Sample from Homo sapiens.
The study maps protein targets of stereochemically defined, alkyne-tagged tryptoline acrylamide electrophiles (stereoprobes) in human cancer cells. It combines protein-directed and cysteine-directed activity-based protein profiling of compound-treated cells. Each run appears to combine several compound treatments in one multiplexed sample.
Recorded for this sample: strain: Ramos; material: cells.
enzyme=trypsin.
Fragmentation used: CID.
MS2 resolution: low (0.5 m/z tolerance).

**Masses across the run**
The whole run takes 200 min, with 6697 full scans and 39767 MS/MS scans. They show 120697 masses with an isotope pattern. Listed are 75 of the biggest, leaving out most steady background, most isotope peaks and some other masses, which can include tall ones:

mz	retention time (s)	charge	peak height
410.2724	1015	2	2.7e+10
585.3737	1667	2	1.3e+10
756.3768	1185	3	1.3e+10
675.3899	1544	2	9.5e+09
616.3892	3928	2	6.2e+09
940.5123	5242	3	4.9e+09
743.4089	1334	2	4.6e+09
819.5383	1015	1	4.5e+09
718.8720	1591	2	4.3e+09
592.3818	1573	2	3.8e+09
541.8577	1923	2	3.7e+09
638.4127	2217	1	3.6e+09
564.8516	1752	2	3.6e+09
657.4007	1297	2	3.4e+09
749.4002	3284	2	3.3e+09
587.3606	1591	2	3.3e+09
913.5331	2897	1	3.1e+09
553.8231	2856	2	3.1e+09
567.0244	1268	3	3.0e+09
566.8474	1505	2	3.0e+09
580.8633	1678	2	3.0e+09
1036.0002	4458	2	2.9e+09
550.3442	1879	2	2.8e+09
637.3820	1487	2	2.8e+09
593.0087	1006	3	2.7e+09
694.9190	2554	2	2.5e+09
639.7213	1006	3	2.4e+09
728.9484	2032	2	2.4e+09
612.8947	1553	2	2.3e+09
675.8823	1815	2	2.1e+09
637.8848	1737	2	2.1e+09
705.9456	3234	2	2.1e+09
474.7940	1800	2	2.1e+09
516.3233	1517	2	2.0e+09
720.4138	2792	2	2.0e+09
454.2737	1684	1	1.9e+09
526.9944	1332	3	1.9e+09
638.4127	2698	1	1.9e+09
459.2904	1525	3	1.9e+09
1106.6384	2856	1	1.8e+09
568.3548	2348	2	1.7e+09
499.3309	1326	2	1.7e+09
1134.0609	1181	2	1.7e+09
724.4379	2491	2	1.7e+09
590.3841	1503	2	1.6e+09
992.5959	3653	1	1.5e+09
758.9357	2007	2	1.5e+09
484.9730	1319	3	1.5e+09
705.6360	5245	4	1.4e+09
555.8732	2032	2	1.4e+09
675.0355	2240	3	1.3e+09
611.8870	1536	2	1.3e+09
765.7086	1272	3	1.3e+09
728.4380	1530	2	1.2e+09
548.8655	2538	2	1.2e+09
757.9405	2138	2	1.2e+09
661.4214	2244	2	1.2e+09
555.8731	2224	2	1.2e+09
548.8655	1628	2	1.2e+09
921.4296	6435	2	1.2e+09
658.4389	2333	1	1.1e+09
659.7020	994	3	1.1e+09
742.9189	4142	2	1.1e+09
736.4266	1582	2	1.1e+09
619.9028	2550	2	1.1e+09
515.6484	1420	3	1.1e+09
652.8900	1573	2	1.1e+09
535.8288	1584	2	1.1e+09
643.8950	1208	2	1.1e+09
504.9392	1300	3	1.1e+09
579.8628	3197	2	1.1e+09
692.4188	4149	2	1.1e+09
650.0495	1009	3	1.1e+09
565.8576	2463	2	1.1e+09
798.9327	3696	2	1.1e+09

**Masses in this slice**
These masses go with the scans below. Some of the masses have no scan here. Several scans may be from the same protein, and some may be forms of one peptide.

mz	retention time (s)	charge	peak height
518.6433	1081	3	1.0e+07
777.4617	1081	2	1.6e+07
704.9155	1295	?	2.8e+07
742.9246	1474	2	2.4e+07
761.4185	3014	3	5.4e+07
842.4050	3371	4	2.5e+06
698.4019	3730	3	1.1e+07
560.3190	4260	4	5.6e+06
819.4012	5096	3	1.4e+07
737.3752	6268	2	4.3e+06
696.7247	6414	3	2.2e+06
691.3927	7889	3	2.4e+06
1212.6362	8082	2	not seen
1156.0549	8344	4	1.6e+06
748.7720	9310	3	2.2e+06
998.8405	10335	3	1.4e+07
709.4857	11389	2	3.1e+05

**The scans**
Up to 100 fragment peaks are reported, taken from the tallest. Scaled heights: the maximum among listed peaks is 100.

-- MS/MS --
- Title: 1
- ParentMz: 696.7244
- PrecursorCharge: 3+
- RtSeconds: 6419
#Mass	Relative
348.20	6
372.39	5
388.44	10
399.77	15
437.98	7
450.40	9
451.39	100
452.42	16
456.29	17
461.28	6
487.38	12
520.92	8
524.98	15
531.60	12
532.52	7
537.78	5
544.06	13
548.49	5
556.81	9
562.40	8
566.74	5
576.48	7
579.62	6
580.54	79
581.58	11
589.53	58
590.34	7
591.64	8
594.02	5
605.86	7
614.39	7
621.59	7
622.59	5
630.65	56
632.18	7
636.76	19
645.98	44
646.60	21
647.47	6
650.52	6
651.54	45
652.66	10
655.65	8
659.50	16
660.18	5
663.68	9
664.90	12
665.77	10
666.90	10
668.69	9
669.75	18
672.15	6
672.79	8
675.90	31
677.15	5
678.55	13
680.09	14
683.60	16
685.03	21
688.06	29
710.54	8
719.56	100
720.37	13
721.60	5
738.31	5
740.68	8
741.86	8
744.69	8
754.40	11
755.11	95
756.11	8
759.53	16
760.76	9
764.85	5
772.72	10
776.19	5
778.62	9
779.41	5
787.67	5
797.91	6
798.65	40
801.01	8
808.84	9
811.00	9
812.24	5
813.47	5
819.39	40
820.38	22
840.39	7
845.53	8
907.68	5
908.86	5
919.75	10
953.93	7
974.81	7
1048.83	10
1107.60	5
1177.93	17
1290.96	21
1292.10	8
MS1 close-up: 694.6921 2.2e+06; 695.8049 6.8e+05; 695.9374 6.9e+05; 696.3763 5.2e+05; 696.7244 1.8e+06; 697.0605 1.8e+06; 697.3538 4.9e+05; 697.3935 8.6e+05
Hits:
* [+304.2071]-LIQLM[+15.9949]EEIM[+15.9949]AEK[+304.2071], probability 0.99
Explained peaks: 451.39 = y(1), 580.54 = y(2), 651.54 = y(3), 798.65 = y(4), 520.92 = y(6)++, 531.60 = b(2), 659.50 = b(3), 772.72 = b(4), 919.75 = b(5), 1048.83 = b(6), 524.98 = b(6)++, 1177.93 = b(7), 589.53 = b(7)++, 1290.96 = b(8), 645.98 = b(8)++, 719.56 = b(9)++, 755.11 = b(10)++, 819.39 = b(11)++, 452.42 = y(1) iso1, 581.58 = y(2) iso1, 652.66 = y(3) iso1, 1292.10 = b(8) iso1

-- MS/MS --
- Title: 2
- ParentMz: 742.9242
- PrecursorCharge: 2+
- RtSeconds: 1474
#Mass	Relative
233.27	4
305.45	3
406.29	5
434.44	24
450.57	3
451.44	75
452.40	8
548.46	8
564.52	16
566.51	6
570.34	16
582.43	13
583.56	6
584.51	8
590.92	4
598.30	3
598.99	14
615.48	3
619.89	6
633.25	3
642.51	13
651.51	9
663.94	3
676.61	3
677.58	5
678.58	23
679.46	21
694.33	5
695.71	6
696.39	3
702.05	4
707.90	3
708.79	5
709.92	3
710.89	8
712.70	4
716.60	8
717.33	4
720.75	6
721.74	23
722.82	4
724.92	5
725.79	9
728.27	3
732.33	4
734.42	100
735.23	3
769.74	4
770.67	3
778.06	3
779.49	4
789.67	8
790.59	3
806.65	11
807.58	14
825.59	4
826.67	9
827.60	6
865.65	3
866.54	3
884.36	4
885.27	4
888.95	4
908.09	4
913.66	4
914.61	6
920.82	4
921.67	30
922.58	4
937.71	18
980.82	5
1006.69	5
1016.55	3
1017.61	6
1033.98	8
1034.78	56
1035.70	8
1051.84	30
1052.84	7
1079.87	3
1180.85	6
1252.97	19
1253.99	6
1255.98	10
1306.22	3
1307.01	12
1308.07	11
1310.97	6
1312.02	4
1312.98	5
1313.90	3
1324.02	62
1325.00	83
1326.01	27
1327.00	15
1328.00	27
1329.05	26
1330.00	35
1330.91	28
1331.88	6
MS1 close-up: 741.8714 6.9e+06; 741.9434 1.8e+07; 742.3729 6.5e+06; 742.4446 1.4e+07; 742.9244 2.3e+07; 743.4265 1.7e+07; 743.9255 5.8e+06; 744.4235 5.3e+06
Hits:
* [+304.2071]-ENMQNIK[+304.2071], probability 0.99
Explained peaks: 451.44 = y(1), 564.52 = y(2), 678.58 = y(3), 806.65 = y(4), 937.71 = y(5), 1051.84 = y(6), 434.44 = b(1), 548.46 = b(2), 679.46 = b(3), 807.58 = b(4), 921.67 = b(5), 1034.78 = b(6), 789.67 = y(4)-NH3, 1017.61 = b(6)-NH3, 651.51 = a(3), 1006.69 = a(6), 452.40 = y(1) iso1, 922.58 = b(5) iso1, 1035.70 = b(6) iso1, 1052.84 = y(6) iso1

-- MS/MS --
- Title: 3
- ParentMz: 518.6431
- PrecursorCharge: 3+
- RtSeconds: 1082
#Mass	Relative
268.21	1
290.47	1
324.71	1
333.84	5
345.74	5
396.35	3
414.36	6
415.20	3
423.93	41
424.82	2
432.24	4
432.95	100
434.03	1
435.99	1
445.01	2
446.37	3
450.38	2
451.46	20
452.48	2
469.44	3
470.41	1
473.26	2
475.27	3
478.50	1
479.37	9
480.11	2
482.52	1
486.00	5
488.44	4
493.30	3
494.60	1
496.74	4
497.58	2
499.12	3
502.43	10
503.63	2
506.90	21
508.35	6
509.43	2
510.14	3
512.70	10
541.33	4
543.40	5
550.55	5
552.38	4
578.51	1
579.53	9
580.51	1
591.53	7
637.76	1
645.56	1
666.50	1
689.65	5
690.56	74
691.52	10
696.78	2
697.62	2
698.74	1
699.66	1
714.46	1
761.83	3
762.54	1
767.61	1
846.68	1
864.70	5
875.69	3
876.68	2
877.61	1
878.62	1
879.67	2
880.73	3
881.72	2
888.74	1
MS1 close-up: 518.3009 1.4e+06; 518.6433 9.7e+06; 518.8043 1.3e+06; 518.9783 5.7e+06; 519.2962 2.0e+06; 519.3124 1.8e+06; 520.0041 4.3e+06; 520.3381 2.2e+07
Hits:
* [+304.2071]-GGTAVPTSQK[+304.2071], probability 0.98
Explained peaks: 451.46 = y(1), 579.53 = y(2), 333.84 = y(3)++, 864.70 = y(5), 432.95 = y(5)++, 591.53 = b(4), 690.56 = b(5), 488.44 = b(8)++, 552.38 = b(9)++, 423.93 = y(5)-H2O++, 502.43 = b(3)-H2O, 479.37 = b(8)-H2O++, 512.70 = prec-H2O+++, 452.48 = y(1) iso1, 580.51 = y(2) iso1, 691.52 = b(5) iso1

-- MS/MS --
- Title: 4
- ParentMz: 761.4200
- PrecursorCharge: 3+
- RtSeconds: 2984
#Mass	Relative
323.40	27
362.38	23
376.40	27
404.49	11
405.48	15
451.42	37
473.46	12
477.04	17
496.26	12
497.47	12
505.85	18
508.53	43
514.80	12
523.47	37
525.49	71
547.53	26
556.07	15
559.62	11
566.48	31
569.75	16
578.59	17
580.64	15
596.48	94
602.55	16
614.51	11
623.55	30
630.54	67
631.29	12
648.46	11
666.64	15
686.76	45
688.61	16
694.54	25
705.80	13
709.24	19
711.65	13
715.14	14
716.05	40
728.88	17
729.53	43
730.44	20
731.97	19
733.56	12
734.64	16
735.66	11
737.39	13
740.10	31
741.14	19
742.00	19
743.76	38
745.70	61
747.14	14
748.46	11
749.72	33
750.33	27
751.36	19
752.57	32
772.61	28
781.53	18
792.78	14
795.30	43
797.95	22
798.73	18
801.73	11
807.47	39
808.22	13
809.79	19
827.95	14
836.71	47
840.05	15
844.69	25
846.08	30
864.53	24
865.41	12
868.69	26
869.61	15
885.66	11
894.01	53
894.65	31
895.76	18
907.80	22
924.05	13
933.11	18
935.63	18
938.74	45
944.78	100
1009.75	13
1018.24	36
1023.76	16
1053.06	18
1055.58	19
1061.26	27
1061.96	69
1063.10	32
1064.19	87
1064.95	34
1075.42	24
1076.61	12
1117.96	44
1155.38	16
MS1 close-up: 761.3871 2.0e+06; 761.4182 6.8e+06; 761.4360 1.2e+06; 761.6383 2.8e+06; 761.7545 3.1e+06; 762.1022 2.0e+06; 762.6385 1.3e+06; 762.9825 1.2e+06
Hits:
* [+304.2071]-ELPTVTTNVQNSQDK[+304.2071], probability 0.90
Explained peaks: 451.42 = y(1), 566.48 = y(2), 781.53 = y(4), 868.69 = y(13)++, 630.54 = b(9)++, 795.30 = b(12)++, 694.54 = y(3) or b(10)++

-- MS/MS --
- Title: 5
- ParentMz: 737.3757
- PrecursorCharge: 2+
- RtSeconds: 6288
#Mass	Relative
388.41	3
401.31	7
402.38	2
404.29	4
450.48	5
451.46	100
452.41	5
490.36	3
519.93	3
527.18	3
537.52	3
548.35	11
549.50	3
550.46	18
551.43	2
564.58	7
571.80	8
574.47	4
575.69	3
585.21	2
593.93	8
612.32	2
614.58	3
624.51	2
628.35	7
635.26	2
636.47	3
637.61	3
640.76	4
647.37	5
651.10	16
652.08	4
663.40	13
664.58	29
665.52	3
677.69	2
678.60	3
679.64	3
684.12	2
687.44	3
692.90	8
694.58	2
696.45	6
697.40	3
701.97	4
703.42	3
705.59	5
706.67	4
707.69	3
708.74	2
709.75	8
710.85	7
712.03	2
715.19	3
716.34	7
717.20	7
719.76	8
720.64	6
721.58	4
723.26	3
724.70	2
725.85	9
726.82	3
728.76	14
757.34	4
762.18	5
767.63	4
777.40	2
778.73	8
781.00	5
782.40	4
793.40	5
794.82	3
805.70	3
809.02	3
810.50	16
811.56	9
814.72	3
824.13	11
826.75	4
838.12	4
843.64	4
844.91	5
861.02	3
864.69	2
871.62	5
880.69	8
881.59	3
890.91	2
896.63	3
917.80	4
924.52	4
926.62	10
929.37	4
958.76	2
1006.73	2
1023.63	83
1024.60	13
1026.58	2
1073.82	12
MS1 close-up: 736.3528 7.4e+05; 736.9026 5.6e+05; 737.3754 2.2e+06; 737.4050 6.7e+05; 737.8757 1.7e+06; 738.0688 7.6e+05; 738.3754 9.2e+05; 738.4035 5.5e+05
Hits:
* [+42.0106]-MNIM[+15.9949]DFNVK[+304.2071], probability 0.99
Explained peaks: 451.46 = y(1), 550.46 = y(2), 664.58 = y(3), 926.62 = y(5), 1073.82 = y(6), 651.10 = y(8)++, 401.31 = b(3), 548.35 = b(4), 663.40 = b(5), 810.50 = b(6), 924.52 = b(7), 1023.63 = b(8), 793.40 = b(6)-NH3, 728.76 = prec-H2O++, 402.38 = b(3) iso1, 452.41 = y(1) iso1, 549.50 = b(4) iso1, 551.43 = y(2) iso1, 665.52 = y(3) iso1, 1024.60 = b(8) iso1

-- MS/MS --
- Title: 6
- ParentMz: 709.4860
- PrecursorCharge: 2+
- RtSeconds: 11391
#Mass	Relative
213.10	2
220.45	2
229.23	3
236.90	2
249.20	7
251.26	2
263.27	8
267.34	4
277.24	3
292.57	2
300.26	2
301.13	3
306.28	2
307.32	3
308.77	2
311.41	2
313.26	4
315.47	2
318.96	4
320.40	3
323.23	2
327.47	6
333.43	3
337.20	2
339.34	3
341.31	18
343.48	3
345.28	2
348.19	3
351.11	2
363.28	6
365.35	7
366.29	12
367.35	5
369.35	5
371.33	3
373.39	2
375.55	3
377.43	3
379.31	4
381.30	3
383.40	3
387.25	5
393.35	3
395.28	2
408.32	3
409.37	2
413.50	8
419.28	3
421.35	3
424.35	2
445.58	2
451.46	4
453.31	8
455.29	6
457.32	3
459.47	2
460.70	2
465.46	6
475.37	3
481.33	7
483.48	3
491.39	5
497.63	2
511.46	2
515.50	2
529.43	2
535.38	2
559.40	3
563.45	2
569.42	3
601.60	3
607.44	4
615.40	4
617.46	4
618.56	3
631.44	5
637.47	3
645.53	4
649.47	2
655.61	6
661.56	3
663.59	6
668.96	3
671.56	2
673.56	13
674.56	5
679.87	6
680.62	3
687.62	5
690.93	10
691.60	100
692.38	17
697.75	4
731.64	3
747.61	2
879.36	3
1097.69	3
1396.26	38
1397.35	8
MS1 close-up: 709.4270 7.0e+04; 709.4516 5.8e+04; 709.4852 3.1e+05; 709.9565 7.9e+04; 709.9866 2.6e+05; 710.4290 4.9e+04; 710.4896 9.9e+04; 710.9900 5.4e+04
Hits: not identified

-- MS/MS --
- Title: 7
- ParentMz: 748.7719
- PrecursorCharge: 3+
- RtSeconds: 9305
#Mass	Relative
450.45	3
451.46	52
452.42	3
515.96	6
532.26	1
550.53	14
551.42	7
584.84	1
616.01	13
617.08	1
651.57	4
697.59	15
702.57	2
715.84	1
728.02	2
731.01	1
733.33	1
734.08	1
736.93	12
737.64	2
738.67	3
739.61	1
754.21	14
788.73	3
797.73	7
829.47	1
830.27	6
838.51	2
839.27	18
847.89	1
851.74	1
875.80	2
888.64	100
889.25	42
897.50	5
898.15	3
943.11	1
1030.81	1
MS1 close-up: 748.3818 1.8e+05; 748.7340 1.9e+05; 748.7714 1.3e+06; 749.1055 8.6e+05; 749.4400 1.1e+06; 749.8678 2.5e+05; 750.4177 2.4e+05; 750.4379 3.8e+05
Hits:
* [+304.2071]-AEIDILAAEYISTVK[+304.2071], probability 0.99
Explained peaks: 451.46 = y(1), 550.53 = y(2), 651.57 = y(3), 738.67 = y(4), 515.96 = b(7)++, 616.01 = b(9)++, 697.59 = b(10)++, 754.21 = b(11)++, 797.73 = b(12)++, 897.50 = b(14)++, 788.73 = b(12)-H2O++, 839.27 = b(13)-H2O++, 888.64 = b(14)-H2O++, 452.42 = y(1) iso1, 739.61 = y(4) iso1

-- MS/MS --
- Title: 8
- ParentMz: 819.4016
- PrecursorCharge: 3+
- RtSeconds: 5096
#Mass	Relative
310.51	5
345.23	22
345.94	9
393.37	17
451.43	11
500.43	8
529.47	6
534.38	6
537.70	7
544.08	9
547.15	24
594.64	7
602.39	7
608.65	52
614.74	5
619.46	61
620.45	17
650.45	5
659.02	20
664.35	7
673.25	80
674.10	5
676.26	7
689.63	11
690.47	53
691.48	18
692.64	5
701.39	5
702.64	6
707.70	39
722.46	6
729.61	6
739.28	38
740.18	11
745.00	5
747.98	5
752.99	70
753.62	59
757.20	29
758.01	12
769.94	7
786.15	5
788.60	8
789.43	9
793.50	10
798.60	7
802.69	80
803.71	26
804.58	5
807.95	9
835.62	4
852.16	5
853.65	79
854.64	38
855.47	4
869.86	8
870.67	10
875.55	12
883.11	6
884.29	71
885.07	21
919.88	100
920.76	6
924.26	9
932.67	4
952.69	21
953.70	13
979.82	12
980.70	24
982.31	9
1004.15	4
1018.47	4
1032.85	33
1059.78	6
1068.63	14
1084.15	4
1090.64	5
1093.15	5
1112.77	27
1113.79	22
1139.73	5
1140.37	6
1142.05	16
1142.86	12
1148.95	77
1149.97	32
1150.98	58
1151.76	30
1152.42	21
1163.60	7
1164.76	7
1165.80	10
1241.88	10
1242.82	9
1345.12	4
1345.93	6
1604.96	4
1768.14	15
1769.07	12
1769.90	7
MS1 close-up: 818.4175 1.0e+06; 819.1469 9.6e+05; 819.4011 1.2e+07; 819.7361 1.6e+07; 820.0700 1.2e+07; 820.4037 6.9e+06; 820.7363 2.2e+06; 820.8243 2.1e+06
Hits:
* [+304.2071]-RLDYFSEEC[+57.0215]VYAPEAFR, probability 0.99
Explained peaks: 393.37 = y(3), 619.46 = y(5), 310.51 = y(5)++, 690.47 = y(6), 853.65 = y(7), 952.69 = y(8), 1112.77 = y(9), 1241.88 = y(10), 729.61 = y(12)++, 1604.96 = y(13), 1768.14 = y(14), 689.63 = b(3), 345.23 = b(3)++, 500.43 = b(5)++, 544.08 = b(6)++, 608.65 = b(7)++, 673.25 = b(8)++, 752.99 = b(9)++, 802.69 = b(10)++, 884.29 = b(11)++, 919.88 = b(12)++, 1032.85 = b(14)++, 602.39 = y(5)-NH3, 793.50 = b(10)-H2O++, 620.45 = y(5) iso1, 691.48 = y(6) iso1, 854.64 = y(7) iso1, 953.70 = y(8) iso1, 1113.79 = y(9) iso1, 1242.82 = y(10) iso1, 1769.07 = y(14) iso1

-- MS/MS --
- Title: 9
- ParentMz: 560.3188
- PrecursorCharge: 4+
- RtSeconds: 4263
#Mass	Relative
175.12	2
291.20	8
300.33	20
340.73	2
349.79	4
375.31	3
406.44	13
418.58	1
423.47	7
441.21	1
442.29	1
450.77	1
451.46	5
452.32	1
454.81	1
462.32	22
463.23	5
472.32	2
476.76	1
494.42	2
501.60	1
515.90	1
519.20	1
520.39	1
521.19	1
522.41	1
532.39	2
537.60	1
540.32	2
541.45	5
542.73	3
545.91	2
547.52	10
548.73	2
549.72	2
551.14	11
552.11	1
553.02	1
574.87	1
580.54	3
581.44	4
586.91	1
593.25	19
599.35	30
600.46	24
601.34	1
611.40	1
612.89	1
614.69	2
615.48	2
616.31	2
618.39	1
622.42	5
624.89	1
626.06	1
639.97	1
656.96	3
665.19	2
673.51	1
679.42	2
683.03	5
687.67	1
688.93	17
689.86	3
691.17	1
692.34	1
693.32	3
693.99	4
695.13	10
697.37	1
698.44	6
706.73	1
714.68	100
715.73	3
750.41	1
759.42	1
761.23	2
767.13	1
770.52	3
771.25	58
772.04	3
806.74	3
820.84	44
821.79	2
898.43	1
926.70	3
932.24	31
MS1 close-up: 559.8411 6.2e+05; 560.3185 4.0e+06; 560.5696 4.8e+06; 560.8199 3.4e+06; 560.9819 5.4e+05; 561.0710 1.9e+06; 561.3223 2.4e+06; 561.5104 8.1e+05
Hits:
* [+304.2071]-LEAARPSAVLDLVHSAER, probability 0.99
Explained peaks: 175.12 = y(1), 375.31 = y(3), 462.32 = y(4), 599.35 = y(5), 300.33 = y(5)++, 698.44 = y(6), 349.79 = y(6)++, 406.44 = y(7)++, 547.52 = b(2), 423.47 = b(5)++, 551.14 = b(8)++, 656.96 = b(10)++, 714.68 = b(11)++, 771.25 = b(12)++, 820.84 = b(13)++, 593.25 = b(14)+++, 581.44 = y(5)-H2O, 463.23 = y(4) iso1

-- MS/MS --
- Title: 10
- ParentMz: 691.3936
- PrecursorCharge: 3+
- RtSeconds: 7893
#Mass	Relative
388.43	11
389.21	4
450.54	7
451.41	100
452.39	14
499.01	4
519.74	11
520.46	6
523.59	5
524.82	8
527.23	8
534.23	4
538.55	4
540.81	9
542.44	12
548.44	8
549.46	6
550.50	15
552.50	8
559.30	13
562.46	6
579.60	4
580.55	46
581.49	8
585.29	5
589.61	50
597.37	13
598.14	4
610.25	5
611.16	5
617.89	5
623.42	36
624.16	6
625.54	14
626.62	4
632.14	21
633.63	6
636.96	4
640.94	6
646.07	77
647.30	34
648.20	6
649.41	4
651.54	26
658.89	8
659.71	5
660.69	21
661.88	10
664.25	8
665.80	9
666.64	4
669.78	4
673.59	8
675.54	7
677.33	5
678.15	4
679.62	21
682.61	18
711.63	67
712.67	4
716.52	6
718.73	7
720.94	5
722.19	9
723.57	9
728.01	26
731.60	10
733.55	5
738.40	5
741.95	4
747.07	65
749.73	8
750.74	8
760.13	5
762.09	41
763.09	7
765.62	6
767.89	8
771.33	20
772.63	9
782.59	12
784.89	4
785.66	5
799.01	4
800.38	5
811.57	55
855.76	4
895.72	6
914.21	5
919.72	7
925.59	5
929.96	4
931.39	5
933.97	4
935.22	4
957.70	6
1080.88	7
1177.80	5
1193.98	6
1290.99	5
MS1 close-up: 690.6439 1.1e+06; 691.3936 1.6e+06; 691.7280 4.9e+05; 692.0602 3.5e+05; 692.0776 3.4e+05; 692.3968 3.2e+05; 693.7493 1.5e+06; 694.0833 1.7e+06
Relative to scan 1, this peptide measures about 15.99 Da lighter. The peaks in common include scan 1's b(5), b(7), b(7)++, b(8), b(8)++, y(1), y(2) and y(3). Moved by the same mass, divided by the ion's charge: that scan's b(9)++ to 711.63, b(10)++ to 747.07, b(11)++ to 811.57, y(4) to 782.59.
Hits:
* [+304.2071]-LIQLM[+15.9949]EEIMAEK[+304.2071], probability 0.99
Explained peaks: 451.41 = y(1), 580.55 = y(2), 651.54 = y(3), 782.59 = y(4), 895.72 = y(5), 771.33 = y(10)++, 772.63 = b(4), 919.72 = b(5), 1177.80 = b(7), 589.61 = b(7)++, 1290.99 = b(8), 646.07 = b(8)++, 711.63 = b(9)++, 747.07 = b(10)++, 811.57 = b(11)++, 452.39 = y(1) iso1, 581.49 = y(2) iso1

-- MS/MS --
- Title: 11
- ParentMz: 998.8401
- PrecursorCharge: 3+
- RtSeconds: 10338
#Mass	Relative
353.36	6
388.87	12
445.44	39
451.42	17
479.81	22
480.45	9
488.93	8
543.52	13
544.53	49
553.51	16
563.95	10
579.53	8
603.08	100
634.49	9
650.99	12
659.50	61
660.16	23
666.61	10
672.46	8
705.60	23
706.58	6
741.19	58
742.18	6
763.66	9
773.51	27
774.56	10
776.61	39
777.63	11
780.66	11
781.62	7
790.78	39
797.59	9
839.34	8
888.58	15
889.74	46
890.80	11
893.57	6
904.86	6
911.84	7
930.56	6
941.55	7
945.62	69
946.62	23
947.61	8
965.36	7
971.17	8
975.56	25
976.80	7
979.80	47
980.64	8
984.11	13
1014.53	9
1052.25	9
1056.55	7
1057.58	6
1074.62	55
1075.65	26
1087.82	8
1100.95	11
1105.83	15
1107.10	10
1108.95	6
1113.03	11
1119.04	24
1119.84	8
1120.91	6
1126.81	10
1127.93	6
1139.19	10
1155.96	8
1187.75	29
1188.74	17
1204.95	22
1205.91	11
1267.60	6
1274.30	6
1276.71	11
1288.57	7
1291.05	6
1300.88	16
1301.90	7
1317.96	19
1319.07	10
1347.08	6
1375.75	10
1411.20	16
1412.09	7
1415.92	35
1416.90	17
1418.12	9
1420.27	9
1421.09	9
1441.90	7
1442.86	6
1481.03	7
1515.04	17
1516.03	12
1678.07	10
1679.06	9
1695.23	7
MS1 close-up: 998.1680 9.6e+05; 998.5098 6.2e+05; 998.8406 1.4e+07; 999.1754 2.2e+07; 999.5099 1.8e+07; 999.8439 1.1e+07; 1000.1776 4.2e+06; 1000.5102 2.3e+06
Hits:
* [+304.2071]-DTLAAISEVLYVDLLEGDTEC[+57.0215]HAR, probability 0.99
Explained peaks: 543.52 = y(4), 672.46 = y(5), 773.51 = y(6), 888.58 = y(7), 945.62 = y(8), 1074.62 = y(9), 1187.75 = y(10), 650.99 = y(11)++, 1415.92 = y(12), 1678.07 = y(14), 1288.57 = y(23)++, 634.49 = b(3), 705.60 = b(4), 353.36 = b(4)++, 776.61 = b(5), 889.74 = b(6), 976.80 = b(7), 1105.83 = b(8), 1204.95 = b(9), 603.08 = b(9)++, 1317.96 = b(10), 1481.03 = b(11), 790.78 = b(12)++, 1695.23 = b(13), 904.86 = b(14)++, 1411.20 = b(23)++, 1056.55 = y(9)-H2O, 1087.82 = b(8)-H2O, 839.34 = b(13)-H2O++ or y(14)++, 1300.88 = y(11) or b(10)-NH3, 706.58 = b(4) iso1, 774.56 = y(6) iso1, 777.63 = b(5) iso1, 890.80 = b(6) iso1, 946.62 = y(8) iso1, 1075.65 = y(9) iso1, 1188.74 = y(10) iso1, 1205.91 = b(9) iso1, 1319.07 = b(10) iso1, 1416.90 = y(12) iso1, 1679.06 = y(14) iso1

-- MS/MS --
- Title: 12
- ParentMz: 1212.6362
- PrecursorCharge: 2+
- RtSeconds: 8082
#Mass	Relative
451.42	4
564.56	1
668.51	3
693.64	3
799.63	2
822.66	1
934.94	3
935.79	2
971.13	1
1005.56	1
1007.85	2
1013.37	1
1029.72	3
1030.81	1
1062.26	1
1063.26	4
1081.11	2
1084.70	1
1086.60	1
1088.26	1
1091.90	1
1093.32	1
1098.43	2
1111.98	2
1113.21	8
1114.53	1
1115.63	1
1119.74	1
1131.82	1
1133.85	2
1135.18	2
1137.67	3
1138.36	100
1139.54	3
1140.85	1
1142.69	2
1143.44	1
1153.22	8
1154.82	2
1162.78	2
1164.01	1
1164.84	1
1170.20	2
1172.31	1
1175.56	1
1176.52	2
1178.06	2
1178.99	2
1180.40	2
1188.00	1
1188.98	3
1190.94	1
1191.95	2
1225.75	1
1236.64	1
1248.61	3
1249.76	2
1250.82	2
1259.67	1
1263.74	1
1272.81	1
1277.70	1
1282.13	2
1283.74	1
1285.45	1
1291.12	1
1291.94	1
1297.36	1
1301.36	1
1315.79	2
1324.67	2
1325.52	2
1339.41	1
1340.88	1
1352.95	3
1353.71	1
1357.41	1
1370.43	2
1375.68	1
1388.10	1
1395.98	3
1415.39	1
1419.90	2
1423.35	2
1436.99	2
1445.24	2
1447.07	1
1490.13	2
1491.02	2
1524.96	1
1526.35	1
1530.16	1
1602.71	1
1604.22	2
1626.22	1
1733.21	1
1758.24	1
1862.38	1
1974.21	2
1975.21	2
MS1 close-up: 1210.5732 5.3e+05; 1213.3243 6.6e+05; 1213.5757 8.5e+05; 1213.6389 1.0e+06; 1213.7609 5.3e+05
Hits:
* [+304.2071]-SFEMTEFNQALEEIK[+304.2071], probability 0.90
Explained peaks: 451.42 = y(1), 693.64 = y(3), 1395.98 = y(9), 668.51 = b(3), 1029.72 = b(6), 1176.52 = b(7), 1030.81 = b(6) iso1

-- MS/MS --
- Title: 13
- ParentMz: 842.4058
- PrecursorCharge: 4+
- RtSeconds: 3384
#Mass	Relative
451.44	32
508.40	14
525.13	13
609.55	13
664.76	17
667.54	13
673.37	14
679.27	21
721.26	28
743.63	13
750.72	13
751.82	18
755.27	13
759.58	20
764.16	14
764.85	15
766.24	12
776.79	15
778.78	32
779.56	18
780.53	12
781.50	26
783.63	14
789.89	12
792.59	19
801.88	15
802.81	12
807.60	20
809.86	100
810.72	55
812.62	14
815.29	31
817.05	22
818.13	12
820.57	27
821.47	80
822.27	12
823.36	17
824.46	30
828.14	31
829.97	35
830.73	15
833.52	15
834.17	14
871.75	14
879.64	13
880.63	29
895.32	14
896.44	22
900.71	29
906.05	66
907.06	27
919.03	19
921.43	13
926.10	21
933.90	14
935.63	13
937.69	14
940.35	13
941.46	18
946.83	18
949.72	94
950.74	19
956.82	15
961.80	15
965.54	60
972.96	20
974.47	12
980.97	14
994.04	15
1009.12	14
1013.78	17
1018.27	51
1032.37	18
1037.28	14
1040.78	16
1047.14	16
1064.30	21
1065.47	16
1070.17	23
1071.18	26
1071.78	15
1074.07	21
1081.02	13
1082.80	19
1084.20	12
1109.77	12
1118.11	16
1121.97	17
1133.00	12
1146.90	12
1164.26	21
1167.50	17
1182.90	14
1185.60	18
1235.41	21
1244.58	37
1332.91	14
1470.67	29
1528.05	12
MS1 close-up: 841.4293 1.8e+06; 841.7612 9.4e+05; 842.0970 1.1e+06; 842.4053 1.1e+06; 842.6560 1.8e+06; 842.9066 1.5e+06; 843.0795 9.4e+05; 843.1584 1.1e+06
Hits:
* [+304.2071]-SFQNVC[+57.0215]YEHSPLQMNNVNDLEDRPR, probability 0.95
Explained peaks: 900.71 = y(7), 906.05 = y(15)++, 949.72 = y(16)++, 1018.27 = y(17)++, 1082.80 = y(18)++, 1164.26 = y(19)++, 829.97 = y(20)+++, 667.54 = b(3), 781.50 = b(4), 880.63 = b(5), 778.78 = b(10)++, 1013.78 = b(14)++

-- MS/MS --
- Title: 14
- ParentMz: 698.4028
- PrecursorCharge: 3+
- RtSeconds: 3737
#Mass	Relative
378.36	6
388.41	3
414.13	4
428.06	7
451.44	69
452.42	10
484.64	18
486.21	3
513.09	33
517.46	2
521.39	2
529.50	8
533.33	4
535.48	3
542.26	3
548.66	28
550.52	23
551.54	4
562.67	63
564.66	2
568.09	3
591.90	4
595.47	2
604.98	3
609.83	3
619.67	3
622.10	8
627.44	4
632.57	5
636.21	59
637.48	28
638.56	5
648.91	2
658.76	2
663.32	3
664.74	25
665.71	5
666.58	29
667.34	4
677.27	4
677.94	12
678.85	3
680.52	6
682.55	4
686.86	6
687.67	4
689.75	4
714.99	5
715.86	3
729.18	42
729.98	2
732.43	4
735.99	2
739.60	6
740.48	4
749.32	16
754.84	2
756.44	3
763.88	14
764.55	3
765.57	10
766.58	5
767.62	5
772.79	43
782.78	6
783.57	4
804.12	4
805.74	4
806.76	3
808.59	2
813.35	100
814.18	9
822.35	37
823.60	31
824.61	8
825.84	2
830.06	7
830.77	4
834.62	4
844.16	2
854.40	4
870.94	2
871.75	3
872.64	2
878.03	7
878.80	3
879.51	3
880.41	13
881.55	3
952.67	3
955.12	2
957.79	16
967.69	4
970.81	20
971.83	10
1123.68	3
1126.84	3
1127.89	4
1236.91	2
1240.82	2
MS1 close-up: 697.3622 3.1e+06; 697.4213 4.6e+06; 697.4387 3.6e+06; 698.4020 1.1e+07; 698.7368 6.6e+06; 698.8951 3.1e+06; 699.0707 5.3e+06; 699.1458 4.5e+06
Hits:
* [+304.2071]-SHPEVIGVFGESVK[+304.2071], probability 0.99
Explained peaks: 451.44 = y(1), 550.52 = y(2), 637.48 = y(3), 823.60 = y(5), 970.81 = y(6), 1126.84 = y(8), 529.50 = b(2), 967.69 = b(6), 484.64 = b(6)++, 513.09 = b(7)++, 1123.68 = b(8), 562.67 = b(8)++, 636.21 = b(9)++, 664.74 = b(10)++, 729.18 = b(11)++, 772.79 = b(12)++, 822.35 = b(13)++, 952.67 = y(6)-H2O, 452.42 = y(1) iso1, 551.54 = y(2) iso1, 638.56 = y(3) iso1, 824.61 = y(5) iso1, 971.83 = y(6) iso1

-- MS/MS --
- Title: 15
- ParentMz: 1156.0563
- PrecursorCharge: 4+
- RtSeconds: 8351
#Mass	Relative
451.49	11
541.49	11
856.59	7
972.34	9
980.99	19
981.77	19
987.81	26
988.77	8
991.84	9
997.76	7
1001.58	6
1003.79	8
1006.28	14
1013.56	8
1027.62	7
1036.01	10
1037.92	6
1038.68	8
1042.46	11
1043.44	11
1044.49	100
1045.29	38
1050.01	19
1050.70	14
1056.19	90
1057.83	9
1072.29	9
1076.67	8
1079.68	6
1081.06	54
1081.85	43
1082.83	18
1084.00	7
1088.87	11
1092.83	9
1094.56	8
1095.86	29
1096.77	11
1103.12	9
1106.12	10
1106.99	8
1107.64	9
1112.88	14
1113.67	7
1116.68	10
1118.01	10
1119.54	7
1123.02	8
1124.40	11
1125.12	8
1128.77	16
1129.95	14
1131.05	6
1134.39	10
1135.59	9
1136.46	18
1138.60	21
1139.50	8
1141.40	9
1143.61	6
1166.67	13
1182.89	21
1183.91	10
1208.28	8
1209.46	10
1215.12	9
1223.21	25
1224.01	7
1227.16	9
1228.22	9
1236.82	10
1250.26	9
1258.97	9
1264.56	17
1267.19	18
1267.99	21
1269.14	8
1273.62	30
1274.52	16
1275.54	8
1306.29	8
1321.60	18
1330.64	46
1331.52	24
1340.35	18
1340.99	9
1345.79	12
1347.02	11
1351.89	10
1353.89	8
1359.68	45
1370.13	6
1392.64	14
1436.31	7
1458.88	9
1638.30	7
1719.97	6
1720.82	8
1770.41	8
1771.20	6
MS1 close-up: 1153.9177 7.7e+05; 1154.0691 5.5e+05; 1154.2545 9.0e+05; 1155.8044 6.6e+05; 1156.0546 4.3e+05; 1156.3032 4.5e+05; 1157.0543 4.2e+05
Hits:
* [+304.2071]-SQTAEYM[+15.9949]Q[+0.9840]SHVEDFLPFLTNPNTGDMYTPEEFQK[+304.2071] as its M+1 isotope, probability 0.45
* [+304.2071]-SQ[+0.9840]TAEYM[+15.9949]QSHVEDFLPFLTNPNTGDMYTPEEFQK[+304.2071] as its M+1 isotope, probability 0.35
Explained peaks (first sequence): 451.49 = y(1), 541.49 = y(6)++, 1345.79 = y(8), 980.99 = y(14)++, 1037.92 = y(15)++, 1267.19 = y(19)++, 1044.49 = b(15)++, 1166.67 = b(17)++, 1223.21 = b(18)++, 1273.62 = b(19)++, 1330.64 = b(20)++, 1436.31 = b(22)++, 1638.30 = b(26)++, 1719.97 = b(27)++, 1770.41 = b(28)++, 1370.13 = b(21)-H2O++

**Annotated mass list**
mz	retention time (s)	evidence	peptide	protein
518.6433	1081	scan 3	[+304.2071]-GGTAVPTSQK[+304.2071]	TIMM21
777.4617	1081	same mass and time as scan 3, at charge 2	[+304.2071]-GGTAVPTSQK[+304.2071]	TIMM21
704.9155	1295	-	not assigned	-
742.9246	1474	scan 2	[+304.2071]-ENMQNIK[+304.2071]	RIOK2
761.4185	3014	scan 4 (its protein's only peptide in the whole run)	[+304.2071]-ELPTVTTNVQNSQDK[+304.2071]	RAD51AP1 (rests on one peptide)
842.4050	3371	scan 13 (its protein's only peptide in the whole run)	[+304.2071]-SFQNVC[+57.0215]YEHSPLQMNNVNDLEDRPR	SP140 (rests on one peptide)
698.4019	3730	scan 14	[+304.2071]-SHPEVIGVFGESVK[+304.2071]	TIMM21
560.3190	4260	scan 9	[+304.2071]-LEAARPSAVLDLVHSAER	CTU1
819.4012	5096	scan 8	[+304.2071]-RLDYFSEEC[+57.0215]VYAPEAFR	CTU1
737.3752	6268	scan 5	[+42.0106]-MNIM[+15.9949]DFNVK[+304.2071]	SH3GLB1
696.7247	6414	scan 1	[+304.2071]-LIQLM[+15.9949]EEIM[+15.9949]AEK[+304.2071]	DDX17
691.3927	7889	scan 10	[+304.2071]-LIQLM[+15.9949]EEIMAEK[+304.2071]	DDX17
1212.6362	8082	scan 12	[+304.2071]-SFEMTEFNQALEEIK[+304.2071]	RIOK2
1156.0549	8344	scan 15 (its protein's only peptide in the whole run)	[+304.2071]-SQTAEYM[+15.9949]Q[+0.9840]SHVEDFLPFLTNPNTGDMYTPEEFQK[+304.2071] as its M+1 isotope (uncertain)	OTUD6B (rests on one peptide)
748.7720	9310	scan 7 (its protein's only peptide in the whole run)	[+304.2071]-AEIDILAAEYISTVK[+304.2071]	ING5 (rests on one peptide)
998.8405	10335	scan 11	[+304.2071]-DTLAAISEVLYVDLLEGDTEC[+57.0215]HAR	LARP7
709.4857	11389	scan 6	not assigned	-

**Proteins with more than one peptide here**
- Scans 2 and 12: 2 peptides of Serine/threonine-protein kinase RIO2 (RIOK2, Q9BVS4). These scans cover residues 390-404 and 535-541 of its 552 residues.
- Scans 3 and 14: 2 peptides of Mitochondrial import inner membrane translocase subunit Tim21 (TIMM21, Q9BVV7). These scans cover residues 91-100 and 151-164 of its 248 residues.
- Scans 8 and 9: 2 peptides of Cytoplasmic tRNA 2-thiolation protein 1 (CTU1, Q7Z7A3). These scans cover residues 229-245 and 255-272 of its 348 residues.